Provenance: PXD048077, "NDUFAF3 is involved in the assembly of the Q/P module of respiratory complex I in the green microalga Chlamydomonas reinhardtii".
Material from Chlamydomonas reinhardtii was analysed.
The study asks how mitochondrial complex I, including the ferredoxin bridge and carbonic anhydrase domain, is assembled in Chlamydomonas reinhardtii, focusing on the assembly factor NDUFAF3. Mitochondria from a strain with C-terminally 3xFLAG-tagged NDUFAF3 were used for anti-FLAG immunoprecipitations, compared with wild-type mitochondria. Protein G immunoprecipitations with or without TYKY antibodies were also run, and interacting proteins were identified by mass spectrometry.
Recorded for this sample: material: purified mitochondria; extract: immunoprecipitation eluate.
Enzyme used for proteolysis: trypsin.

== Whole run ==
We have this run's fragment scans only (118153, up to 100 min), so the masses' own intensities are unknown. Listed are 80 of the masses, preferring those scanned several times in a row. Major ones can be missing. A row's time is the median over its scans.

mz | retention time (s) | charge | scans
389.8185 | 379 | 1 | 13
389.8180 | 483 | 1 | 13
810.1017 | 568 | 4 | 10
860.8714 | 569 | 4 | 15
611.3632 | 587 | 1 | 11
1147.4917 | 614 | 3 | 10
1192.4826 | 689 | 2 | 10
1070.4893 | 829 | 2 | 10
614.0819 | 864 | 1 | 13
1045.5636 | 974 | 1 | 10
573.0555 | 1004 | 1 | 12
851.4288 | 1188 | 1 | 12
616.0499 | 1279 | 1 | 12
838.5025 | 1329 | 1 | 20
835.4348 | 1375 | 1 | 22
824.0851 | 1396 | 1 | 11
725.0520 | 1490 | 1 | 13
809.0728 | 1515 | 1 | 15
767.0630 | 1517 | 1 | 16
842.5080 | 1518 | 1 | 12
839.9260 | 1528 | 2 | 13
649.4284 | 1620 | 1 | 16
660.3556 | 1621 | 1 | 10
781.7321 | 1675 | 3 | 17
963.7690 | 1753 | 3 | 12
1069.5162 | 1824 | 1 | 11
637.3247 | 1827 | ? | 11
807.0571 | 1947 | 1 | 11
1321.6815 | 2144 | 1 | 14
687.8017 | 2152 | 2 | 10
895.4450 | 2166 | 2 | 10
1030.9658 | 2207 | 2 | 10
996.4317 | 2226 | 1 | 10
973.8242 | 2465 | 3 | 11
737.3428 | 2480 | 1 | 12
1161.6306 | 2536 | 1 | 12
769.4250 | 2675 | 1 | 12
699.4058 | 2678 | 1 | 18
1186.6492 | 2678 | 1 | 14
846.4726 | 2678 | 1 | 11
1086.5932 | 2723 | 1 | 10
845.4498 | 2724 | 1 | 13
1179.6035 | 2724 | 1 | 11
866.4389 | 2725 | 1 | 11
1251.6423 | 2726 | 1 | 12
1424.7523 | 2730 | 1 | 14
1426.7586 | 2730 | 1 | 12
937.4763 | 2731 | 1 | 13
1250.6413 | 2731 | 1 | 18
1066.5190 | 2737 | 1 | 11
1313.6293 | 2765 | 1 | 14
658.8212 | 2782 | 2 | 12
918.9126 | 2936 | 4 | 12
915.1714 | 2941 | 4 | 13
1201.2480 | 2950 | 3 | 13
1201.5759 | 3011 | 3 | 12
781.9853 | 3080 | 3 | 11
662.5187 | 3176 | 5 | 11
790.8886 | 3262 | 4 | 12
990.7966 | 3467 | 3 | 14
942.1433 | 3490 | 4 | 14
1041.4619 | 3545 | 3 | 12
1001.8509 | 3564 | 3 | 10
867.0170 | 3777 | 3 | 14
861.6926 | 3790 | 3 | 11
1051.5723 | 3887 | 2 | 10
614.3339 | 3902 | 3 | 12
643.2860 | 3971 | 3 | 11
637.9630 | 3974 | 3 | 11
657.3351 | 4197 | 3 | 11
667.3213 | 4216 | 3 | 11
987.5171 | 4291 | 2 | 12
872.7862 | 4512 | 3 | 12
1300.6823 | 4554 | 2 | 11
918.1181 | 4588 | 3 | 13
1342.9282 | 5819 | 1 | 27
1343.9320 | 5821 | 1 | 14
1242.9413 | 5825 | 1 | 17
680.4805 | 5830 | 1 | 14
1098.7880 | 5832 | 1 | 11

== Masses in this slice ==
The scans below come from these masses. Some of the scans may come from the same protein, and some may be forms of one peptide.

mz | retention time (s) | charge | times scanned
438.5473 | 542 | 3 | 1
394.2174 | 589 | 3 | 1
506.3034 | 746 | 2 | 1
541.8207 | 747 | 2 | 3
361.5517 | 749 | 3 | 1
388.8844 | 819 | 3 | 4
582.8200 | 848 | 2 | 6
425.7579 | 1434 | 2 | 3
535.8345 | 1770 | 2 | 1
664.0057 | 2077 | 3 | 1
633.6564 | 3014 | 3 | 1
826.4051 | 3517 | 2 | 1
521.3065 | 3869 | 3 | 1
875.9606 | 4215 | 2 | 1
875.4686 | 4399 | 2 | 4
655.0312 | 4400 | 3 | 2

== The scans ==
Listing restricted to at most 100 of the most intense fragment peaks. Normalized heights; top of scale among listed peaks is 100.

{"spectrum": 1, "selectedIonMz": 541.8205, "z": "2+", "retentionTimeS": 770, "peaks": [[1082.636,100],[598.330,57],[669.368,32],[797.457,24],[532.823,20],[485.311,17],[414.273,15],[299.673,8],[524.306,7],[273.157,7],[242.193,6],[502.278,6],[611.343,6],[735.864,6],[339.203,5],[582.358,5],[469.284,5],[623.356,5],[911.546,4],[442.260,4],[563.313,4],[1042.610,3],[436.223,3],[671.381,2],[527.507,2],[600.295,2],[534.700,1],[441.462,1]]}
Marked peaks:
598.33  y6
299.67  y6^2
669.37  y7 +A
797.46  y8 +K
414.27  b4
485.31  b5 +A
582.36  b6 +P
532.82  parent-18^2
1082.64  parent
Best hit: ATLKAPSAAPR, 90%
From: Uncharacterized protein (CHLRE_02g077200v5, A0A2K3E093)

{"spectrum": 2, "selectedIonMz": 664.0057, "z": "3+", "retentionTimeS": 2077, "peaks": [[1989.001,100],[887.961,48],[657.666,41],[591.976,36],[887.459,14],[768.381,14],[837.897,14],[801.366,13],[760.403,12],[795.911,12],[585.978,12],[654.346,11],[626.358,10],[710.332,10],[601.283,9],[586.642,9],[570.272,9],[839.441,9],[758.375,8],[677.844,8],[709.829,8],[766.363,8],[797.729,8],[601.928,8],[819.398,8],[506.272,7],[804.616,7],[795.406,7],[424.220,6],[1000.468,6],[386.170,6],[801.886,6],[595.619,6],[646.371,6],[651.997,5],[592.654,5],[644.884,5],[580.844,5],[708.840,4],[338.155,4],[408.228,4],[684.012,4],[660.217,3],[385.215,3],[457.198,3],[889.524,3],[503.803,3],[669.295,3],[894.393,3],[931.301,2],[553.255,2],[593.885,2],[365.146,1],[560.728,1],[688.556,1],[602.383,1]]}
Marked peaks:
503.80  y8^2
580.84  y10^2 +PG
760.40  y13^2 +DDQ[+0.9840]
795.91  y14^2 +A
839.44  y15^2 +S
887.96  y16^2 +P
Best hit: QSPSADDQ[+0.9840]PGRLQSYVLK, 70%; or other, 30%
From: Uncharacterized protein (CHLRE_02g077200v5, A0A2K3E093), if the peptide is right

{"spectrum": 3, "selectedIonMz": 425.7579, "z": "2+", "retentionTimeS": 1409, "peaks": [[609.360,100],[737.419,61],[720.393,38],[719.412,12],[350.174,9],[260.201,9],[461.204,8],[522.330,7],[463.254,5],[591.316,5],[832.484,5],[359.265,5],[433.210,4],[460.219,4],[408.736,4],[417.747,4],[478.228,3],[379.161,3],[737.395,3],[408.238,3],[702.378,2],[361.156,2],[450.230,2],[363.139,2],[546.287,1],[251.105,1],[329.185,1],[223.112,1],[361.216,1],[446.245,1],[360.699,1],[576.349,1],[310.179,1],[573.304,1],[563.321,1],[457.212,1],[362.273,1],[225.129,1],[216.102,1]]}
Marked peaks:
260.20  y2 +LK
359.27  y3 +V
522.33  y4 +Y
609.36  y5 +S
737.42  y6 +Q
329.19  b3 +LQS
591.32  b5 +YV
719.41  y6-18
720.39  y6-17
360.70  y6-17^2
573.30  b5-18
563.32  a5
251.11  internal-SY
350.17  internal-SYV
379.16  internal-QSY
463.25  internal-SYVL
478.23  internal-QSYV
Best hit: LQSYVLK, 99%
From: Uncharacterized protein (CHLRE_02g077200v5, A0A2K3E093)

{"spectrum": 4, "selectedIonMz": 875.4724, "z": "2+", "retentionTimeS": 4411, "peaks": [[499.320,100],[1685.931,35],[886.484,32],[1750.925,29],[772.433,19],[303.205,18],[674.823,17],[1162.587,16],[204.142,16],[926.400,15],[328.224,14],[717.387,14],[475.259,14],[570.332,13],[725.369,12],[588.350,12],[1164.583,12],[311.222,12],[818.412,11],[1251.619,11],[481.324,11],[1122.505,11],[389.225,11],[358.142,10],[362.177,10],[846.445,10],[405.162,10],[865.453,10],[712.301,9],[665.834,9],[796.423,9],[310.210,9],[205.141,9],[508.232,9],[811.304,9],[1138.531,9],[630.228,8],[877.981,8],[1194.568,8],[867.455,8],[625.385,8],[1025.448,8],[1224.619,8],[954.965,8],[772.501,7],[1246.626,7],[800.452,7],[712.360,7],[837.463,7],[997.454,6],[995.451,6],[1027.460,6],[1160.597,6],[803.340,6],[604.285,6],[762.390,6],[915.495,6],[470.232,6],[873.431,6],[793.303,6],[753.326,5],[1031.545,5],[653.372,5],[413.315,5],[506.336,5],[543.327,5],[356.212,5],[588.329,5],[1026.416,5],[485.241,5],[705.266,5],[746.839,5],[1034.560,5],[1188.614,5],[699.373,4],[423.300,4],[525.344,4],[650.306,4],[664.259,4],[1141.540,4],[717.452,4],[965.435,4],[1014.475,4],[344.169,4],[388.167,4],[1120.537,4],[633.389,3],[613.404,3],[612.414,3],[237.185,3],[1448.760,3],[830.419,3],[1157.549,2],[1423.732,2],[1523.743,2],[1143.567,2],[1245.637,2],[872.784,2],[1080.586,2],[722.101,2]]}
Marked peaks:
303.21  y3 +VGK
499.32  y5 +PV
612.41  y6 +L
772.43  y7 +C[+57.0215]
886.48  y8 +N
1162.59  y10 +EF
1523.74  y13 +TLM[+15.9949]
762.39  y13^2
328.22  b3 +LLT
588.35  b5 +LM[+15.9949]
717.39  b6 +E
1138.53  b9 +FNC[+57.0215]
1251.62  b10 +L
1245.64  y11-64
310.21  b3-18
423.30  b4-18
570.33  b5-18
699.37  b6-18
800.45  b7-64
846.45  b7-18
1120.54  b9-18
362.18  internal-TLM[+15.9949]
388.17  internal-NC[+57.0215]L
475.26  internal-LTLM[+15.9949]
Best hit: LLTLM[+15.9949]EFNC[+57.0215]LPVVGK, 99%
From: Uncharacterized protein (CHLRE_02g077200v5, A0A2K3E093)

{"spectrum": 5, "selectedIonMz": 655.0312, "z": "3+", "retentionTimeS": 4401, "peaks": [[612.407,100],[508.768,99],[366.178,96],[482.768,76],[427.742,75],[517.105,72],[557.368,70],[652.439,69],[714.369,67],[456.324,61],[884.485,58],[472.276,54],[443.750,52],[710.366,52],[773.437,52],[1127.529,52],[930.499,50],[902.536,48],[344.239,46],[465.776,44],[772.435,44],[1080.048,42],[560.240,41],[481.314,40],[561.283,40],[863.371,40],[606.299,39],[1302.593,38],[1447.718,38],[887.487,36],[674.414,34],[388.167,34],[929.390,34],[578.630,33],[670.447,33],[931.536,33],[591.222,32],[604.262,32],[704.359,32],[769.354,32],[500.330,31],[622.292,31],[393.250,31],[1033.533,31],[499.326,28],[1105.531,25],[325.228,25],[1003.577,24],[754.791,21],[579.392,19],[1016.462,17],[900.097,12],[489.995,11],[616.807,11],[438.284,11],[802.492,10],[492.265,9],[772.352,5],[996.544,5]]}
Compared with scan 4, this peptide measures about 213.14 Da heavier. Recurring here: scan 4's y5, y6 and y7.
Marked peaks:
499.33  y5
612.41  y6 +L
772.44  y7 +C[+57.0215]
443.75  y8^2 +N
1033.53  y9 +F
931.54  y16^2
456.32  b4
557.37  b5 +T
670.45  b6 +L
465.78  b8^2 +ME
508.77  y9-17^2
325.23  b3-18
652.44  b6-18
1447.72  b12-17
388.17  internal-NC[+57.0215]L
Best hit: TKLLTLMEFNC[+57.0215]LPVVGK, 99%
From: Uncharacterized protein (CHLRE_02g077200v5, A0A2K3E093)

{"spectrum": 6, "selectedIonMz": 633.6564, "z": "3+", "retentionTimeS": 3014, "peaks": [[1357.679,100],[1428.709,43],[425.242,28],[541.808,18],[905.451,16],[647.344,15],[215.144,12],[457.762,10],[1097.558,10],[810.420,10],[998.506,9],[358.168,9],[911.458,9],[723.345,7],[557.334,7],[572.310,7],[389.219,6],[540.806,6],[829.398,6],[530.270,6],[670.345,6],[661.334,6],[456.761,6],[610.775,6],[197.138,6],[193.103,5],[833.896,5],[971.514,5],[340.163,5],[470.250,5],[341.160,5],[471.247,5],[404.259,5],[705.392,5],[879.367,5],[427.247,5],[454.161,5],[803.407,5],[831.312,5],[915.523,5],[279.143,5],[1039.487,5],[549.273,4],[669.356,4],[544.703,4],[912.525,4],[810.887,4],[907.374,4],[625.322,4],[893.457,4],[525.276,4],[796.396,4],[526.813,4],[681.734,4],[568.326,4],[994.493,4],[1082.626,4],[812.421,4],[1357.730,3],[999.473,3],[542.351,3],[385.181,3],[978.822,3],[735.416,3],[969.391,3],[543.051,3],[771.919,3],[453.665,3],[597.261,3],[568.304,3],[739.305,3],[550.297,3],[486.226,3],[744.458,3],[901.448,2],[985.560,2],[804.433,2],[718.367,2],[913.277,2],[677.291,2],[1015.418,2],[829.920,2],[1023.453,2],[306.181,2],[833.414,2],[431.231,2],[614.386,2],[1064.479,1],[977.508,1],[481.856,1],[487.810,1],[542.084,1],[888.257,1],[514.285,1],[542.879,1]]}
Marked peaks:
404.26  y3 +RTK
647.34  y6 +GAD
810.42  y7 +Y
911.46  y8 +T
998.51  y9 +S
1097.56  y10 +V
549.27  y10^2
1357.68  y12 +PY
1428.71  y13 +A
358.17  b3 +ELD
471.25  b4 +L
572.31  y5-18
893.46  y8-18
670.35  y12-18^2
431.23  internal-APYV
Best hit: ELDLAPYVSTYGADRTK, 99%
From: Uncharacterized protein (CHLRE_02g077200v5, A0A2K3E093)

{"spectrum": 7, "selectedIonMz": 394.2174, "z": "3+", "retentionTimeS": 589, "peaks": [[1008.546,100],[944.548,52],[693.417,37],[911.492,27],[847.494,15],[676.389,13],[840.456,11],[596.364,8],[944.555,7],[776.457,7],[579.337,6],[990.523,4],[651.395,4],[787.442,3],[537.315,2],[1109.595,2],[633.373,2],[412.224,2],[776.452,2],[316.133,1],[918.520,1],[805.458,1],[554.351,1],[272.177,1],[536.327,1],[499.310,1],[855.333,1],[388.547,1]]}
Marked peaks:
272.18  y2 +PR
499.31  y4 +AR
596.36  y5 +P
693.42  y6 +P
840.46  y7 +M[+15.9949]
911.49  y8 +A
1008.55  y9 +P
1109.60  y10 +T
579.34  y5-17
676.39  y6-17
776.46  y7-64
412.22  y7-17^2
847.49  y8-64
944.55  y9-64
316.13  internal-PAM[+15.9949]
Best hit: ATPAM[+15.9949]PPARPR, 99%
From: Uncharacterized protein (CHLRE_02g077200v5, A0A2K3E093)

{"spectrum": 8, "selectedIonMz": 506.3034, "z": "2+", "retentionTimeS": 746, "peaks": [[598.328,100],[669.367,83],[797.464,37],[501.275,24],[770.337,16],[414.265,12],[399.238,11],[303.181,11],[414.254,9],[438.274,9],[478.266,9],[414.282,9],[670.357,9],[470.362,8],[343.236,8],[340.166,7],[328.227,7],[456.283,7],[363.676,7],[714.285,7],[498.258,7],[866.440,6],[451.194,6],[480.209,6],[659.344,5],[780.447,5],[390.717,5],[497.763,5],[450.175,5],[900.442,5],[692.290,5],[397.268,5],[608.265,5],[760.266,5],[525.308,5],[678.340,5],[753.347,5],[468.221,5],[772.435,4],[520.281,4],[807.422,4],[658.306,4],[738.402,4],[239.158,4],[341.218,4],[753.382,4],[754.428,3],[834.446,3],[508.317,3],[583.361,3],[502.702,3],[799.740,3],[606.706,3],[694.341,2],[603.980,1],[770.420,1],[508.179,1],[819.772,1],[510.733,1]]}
Relative to scan 1, this peptide measures about 71.03 Da lighter. Shared peaks include scan 1's y6, y7 and y8. Moved by the same mass: scan 1's b4 to 343.24 (b3 here).
Marked peaks:
414.25  y4
501.28  y5 +S
598.33  y6 +P
669.37  y7 +A
797.46  y8 +K
399.24  y8^2
343.24  b3 +TLK
414.27  b4 +A
780.45  y8-17
390.72  y8-17^2
Best hit: TLKAPSAAPR, 99%
From: Uncharacterized protein (CHLRE_02g077200v5, A0A2K3E093)

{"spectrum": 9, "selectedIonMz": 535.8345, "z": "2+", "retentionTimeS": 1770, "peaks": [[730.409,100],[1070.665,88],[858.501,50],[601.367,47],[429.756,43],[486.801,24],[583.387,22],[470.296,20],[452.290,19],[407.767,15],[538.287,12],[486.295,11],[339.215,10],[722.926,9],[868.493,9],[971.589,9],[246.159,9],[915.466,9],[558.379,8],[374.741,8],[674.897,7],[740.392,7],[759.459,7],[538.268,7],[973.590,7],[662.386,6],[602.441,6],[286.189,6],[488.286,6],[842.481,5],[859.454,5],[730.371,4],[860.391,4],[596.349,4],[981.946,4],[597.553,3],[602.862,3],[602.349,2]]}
Marked peaks:
246.16  y2 +AR
488.29  y4 +LE
601.37  y5 +I
730.41  y6 +E
858.50  y7 +K
429.76  y7^2
971.59  y8 +L
486.30  y8^2
470.30  b4
583.39  b5 +I
452.29  b4-18
Best hit: VLKEILEAR, 99%
From: Uncharacterized protein (CHLRE_02g077200v5, A0A2K3E093)

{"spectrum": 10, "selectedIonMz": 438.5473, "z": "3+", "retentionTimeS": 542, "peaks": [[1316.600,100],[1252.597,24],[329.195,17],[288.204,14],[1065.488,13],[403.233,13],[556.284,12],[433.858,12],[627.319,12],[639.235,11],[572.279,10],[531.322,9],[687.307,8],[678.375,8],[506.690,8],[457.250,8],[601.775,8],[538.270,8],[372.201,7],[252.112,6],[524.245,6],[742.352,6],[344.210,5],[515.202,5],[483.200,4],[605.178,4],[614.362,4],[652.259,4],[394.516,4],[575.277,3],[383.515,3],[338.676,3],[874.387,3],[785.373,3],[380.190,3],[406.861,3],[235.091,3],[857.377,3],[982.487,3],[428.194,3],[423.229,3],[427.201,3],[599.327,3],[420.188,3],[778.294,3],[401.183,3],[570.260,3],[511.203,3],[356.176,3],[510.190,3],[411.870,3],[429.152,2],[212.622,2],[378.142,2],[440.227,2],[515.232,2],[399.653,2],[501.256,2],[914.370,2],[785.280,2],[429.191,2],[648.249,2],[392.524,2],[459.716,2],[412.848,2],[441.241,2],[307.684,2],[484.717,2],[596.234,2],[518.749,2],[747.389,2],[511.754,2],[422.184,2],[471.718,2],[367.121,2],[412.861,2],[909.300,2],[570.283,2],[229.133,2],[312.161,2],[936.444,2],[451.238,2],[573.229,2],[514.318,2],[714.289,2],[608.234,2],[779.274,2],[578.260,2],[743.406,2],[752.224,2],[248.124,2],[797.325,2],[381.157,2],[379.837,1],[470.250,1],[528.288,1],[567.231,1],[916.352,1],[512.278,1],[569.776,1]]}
Marked peaks:
329.20  y3 +PGR
457.25  y4 +Q
229.13  y4^2
572.28  y5 +D
687.31  y6 +D
471.72  y9^2 +PSA
515.23  y10^2 +S
372.20  b3 +RQS
556.28  b5 +PS
627.32  b6 +A
742.35  b7 +D
857.38  b8 +D
429.19  b8^2
570.26  b11^2 +QPG
312.16  y3-17
440.23  y4-17
451.24  b4-18
538.27  b5-18
420.19  b8-18^2
344.21  a3
528.29  a5
599.33  a6
Best hit: RQSPSADDQPGR, 99%
From: Uncharacterized protein (CHLRE_02g077200v5, A0A2K3E093)
Likely co-fragmented peptide: NHEEEM[+15.9949]KDLR (3+, m/z 439.54): b2 252.11, y2 288.20, y3 403.23, y4 531.32, b5 639.24, b7 914.37, y7 936.44, y8 1065.49

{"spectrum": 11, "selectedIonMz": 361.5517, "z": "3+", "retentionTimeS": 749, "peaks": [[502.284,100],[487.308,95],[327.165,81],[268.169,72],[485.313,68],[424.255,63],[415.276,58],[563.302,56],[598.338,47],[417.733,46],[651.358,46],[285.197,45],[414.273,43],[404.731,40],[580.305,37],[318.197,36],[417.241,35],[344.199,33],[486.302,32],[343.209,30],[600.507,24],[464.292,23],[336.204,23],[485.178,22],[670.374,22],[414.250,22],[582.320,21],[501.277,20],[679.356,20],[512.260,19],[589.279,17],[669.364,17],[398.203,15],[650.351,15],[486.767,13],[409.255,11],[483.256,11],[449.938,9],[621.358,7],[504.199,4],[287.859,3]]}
Same neutral mass as scan 1, in a different charge state and at about the same time. Shared peaks include scan 1's b4, b5, y6 and y7.
Marked peaks:
343.21  y3 +APR
414.25  y4 +A
501.28  y5 +S
598.34  y6 +P
669.36  y7 +A
414.27  b4
485.31  b5 +A
651.36  y7-18
268.17  b3-18
327.17  internal-APSA
Best hit: ATLKAPSAAPR, 95%
From: Uncharacterized protein (CHLRE_02g077200v5, A0A2K3E093)

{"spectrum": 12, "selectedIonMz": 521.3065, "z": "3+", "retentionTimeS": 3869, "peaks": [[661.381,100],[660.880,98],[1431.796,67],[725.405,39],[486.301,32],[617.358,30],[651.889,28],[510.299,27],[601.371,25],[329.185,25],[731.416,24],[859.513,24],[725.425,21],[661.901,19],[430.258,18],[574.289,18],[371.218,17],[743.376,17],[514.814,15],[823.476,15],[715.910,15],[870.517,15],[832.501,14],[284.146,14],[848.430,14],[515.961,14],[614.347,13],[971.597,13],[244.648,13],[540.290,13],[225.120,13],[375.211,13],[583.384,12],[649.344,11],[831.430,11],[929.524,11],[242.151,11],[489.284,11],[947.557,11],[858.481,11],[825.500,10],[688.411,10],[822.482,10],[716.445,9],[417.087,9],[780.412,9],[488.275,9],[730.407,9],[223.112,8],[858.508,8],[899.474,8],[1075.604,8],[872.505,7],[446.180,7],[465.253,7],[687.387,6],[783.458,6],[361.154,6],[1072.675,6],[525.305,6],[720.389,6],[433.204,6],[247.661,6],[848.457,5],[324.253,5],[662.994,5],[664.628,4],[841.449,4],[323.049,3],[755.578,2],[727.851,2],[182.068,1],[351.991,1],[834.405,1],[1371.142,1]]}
Compared with scan 9, the neutral mass is about 491.24 Da heavier. Recurring here: scan 9's y4, y5, y6, y7, y8 and y8^2.
Marked peaks:
488.28  y4
244.65  y4^2
601.37  y5 +I
730.41  y6 +E
858.51  y7 +K
971.60  y8 +L
486.30  y8^2
617.36  y10^2 +YV
660.88  y11^2 +S
242.15  b2 +LQ
329.19  b3 +S
832.50  b7
651.89  y11-18^2
1431.80  y12-17
715.91  y12-18^2
225.12  b2-17
574.29  b5-17
687.39  b6-17
661.38  y11^2 M+1
Best hit: LQSYVLKEILEAR, 99%
From: Uncharacterized protein (CHLRE_02g077200v5, A0A2K3E093)

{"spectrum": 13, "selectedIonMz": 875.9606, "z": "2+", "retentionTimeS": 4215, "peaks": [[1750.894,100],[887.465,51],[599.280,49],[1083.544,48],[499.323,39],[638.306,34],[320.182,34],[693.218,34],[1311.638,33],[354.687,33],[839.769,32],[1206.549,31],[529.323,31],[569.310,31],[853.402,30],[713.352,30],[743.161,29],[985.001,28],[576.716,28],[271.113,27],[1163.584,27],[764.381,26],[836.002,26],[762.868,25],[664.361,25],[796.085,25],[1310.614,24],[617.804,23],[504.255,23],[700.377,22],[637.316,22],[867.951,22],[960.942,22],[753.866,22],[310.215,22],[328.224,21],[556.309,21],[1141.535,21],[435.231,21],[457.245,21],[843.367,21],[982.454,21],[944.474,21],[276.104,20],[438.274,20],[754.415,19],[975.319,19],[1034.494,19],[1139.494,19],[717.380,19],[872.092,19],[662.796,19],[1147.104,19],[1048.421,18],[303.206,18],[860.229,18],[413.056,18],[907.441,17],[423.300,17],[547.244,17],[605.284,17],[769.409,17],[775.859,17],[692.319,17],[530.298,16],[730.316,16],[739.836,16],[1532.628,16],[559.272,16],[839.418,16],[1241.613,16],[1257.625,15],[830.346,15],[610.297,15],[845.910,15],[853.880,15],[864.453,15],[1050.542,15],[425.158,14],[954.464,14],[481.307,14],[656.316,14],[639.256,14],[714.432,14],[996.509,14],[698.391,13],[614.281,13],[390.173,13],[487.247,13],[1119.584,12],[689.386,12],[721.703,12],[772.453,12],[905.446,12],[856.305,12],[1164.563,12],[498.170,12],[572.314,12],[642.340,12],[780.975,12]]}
Against scan 4, the neutral mass is about 0.98 Da heavier. Recurring here: scan 4's b3, b6, y3 and y5. Moved by the same mass, divided by the ion's charge: that scan's b9 to 1139.49, y8 to 887.47, y10 to 1163.58, y13^2 to 762.87.
Marked peaks:
303.21  y3 +VGK
499.32  y5 +PV
772.45  y7 +C[+57.0215]L
887.47  y8 +N[+0.9840]
1163.58  y10 +EF
1310.61  y11 +M[+15.9949]
762.87  y13^2 +TL
328.22  b3 +LLT
717.38  b6 +LM[+15.9949]E
864.45  b7 +F
1139.49  b9 +N[+0.9840]C[+57.0215]
753.87  y13-18^2
310.22  b3-18
423.30  b4-18
689.39  a6
Best hit: LLTLM[+15.9949]EFN[+0.9840]C[+57.0215]LPVVGK, 95%
From: Uncharacterized protein (CHLRE_02g077200v5, A0A2K3E093)

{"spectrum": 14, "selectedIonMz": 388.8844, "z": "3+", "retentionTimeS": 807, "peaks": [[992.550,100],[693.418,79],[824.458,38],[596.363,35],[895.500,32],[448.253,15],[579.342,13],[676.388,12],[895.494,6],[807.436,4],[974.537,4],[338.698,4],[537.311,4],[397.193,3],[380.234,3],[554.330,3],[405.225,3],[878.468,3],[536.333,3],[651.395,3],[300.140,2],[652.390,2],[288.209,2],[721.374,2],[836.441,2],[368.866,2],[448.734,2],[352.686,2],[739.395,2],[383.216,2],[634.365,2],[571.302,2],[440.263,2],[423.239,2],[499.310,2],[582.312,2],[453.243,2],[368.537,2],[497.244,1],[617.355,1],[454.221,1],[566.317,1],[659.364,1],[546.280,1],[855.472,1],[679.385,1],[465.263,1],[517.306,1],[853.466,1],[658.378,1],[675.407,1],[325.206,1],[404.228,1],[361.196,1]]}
Compared with scan 7, this peptide measures about 16.00 Da lighter. Recurring here: that scan's y4, y5 and y6. Moved by the same mass: scan 7's y7 to 824.46, y8 to 895.49, y9 to 992.55.
Marked peaks:
499.31  y4
596.36  y5 +P
693.42  y6 +P
824.46  y7 +M
895.49  y8 +A
448.25  y8^2
992.55  y9 +P
579.34  y5-17
676.39  y6-17
338.70  y6-17^2
807.44  y7-17
878.47  y8-17
300.14  internal-PAM
397.19  internal-PAMP
Best hit: ATPAMPPARPR, 99%
From: Uncharacterized protein (CHLRE_02g077200v5, A0A2K3E093)

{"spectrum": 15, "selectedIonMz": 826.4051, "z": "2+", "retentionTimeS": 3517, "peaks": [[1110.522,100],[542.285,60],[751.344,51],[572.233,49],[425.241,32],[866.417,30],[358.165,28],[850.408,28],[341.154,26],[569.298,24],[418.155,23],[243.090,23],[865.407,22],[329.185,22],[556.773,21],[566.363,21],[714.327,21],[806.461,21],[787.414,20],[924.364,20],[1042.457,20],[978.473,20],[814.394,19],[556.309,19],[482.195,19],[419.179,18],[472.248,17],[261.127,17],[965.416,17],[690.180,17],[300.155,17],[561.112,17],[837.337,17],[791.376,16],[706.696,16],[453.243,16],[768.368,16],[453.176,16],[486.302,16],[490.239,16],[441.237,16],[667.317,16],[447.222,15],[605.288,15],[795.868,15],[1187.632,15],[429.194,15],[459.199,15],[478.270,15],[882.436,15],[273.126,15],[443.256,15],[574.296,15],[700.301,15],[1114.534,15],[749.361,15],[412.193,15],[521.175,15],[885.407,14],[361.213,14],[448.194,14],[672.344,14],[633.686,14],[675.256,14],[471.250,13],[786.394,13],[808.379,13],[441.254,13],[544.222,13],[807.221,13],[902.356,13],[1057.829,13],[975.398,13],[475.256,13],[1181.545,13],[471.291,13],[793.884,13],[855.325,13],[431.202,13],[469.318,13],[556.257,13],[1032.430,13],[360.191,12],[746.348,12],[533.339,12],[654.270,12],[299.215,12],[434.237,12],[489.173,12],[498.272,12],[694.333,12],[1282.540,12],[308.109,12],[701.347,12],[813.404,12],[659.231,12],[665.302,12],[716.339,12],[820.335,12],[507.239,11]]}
Marked peaks:
751.34  y7
850.41  y8 +V
507.24  y9^2 +Y
1110.52  y10 +P
1181.55  y11 +A
358.17  b3 +ELD
471.25  b4 +L
542.29  b5 +A
453.24  b4-18
Best hit: ELDLAPYVSTYGAD[-18.0106]R, 15%; or ELDLAPYVS[-18.0106]TYGADR, 15%; or ELDLAPYVST[-18.0106]YGADR, 5%; or other, 65%
Localization is not certain.
From: Uncharacterized protein (CHLRE_02g077200v5, A0A2K3E093), if the peptide is right

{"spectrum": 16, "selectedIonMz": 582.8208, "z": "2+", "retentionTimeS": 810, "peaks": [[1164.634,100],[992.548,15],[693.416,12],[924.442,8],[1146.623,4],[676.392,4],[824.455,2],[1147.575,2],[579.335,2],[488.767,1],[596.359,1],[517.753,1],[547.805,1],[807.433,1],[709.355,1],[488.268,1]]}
The same neutral mass as scan 14, at another charge and at about the same time. The peaks in common include scan 14's y5, y6, y7 and y9.
Marked peaks:
596.36  y5
693.42  y6 +P
824.46  y7 +M
992.55  y9 +PA
579.34  y5-17
676.39  y6-17
807.43  y7-17
488.27  y9-17^2
1164.63  parent
Best hit: ATPAMPPARPR, 90%
From: Uncharacterized protein (CHLRE_02g077200v5, A0A2K3E093)

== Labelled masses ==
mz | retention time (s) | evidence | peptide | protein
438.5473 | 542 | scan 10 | RQSPSADDQPGR | Uncharacterized protein (A0A2K3E093)
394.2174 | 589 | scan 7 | ATPAM[+15.9949]PPARPR | Uncharacterized protein (A0A2K3E093)
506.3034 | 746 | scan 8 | TLKAPSAAPR | Uncharacterized protein (A0A2K3E093)
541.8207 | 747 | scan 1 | ATLKAPSAAPR | Uncharacterized protein (A0A2K3E093)
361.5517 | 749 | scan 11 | ATLKAPSAAPR | Uncharacterized protein (A0A2K3E093)
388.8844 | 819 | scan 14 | ATPAMPPARPR | Uncharacterized protein (A0A2K3E093)
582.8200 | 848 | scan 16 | ATPAMPPARPR | Uncharacterized protein (A0A2K3E093)
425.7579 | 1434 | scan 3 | LQSYVLK | Uncharacterized protein (A0A2K3E093)
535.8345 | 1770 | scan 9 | VLKEILEAR | Uncharacterized protein (A0A2K3E093)
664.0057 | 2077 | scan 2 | QSPSADDQ[+0.9840]PGRLQSYVLK (uncertain) | Uncharacterized protein (A0A2K3E093), if the peptide is right
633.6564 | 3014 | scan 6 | ELDLAPYVSTYGADRTK | Uncharacterized protein (A0A2K3E093)
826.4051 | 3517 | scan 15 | ELDLAPYVSTYGAD[-18.0106]R (only a guess) | Uncharacterized protein (A0A2K3E093), if the peptide is right
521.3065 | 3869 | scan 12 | LQSYVLKEILEAR | Uncharacterized protein (A0A2K3E093)
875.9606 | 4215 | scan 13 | LLTLM[+15.9949]EFN[+0.9840]C[+57.0215]LPVVGK | Uncharacterized protein (A0A2K3E093)
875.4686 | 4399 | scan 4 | LLTLM[+15.9949]EFNC[+57.0215]LPVVGK | Uncharacterized protein (A0A2K3E093)
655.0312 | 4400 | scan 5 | TKLLTLMEFNC[+57.0215]LPVVGK | Uncharacterized protein (A0A2K3E093)

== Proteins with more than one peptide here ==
- Scans 1, 3, 4, 5, 6, 7, 8, 9, 10, 11, 12, 13, 14 and 16: 10 peptides of Uncharacterized protein (CHLRE_02g077200v5, A0A2K3E093). These scans cover residues 47-93 and 102-133 of its 273 residues. Scans 2 and 15 may belong here too.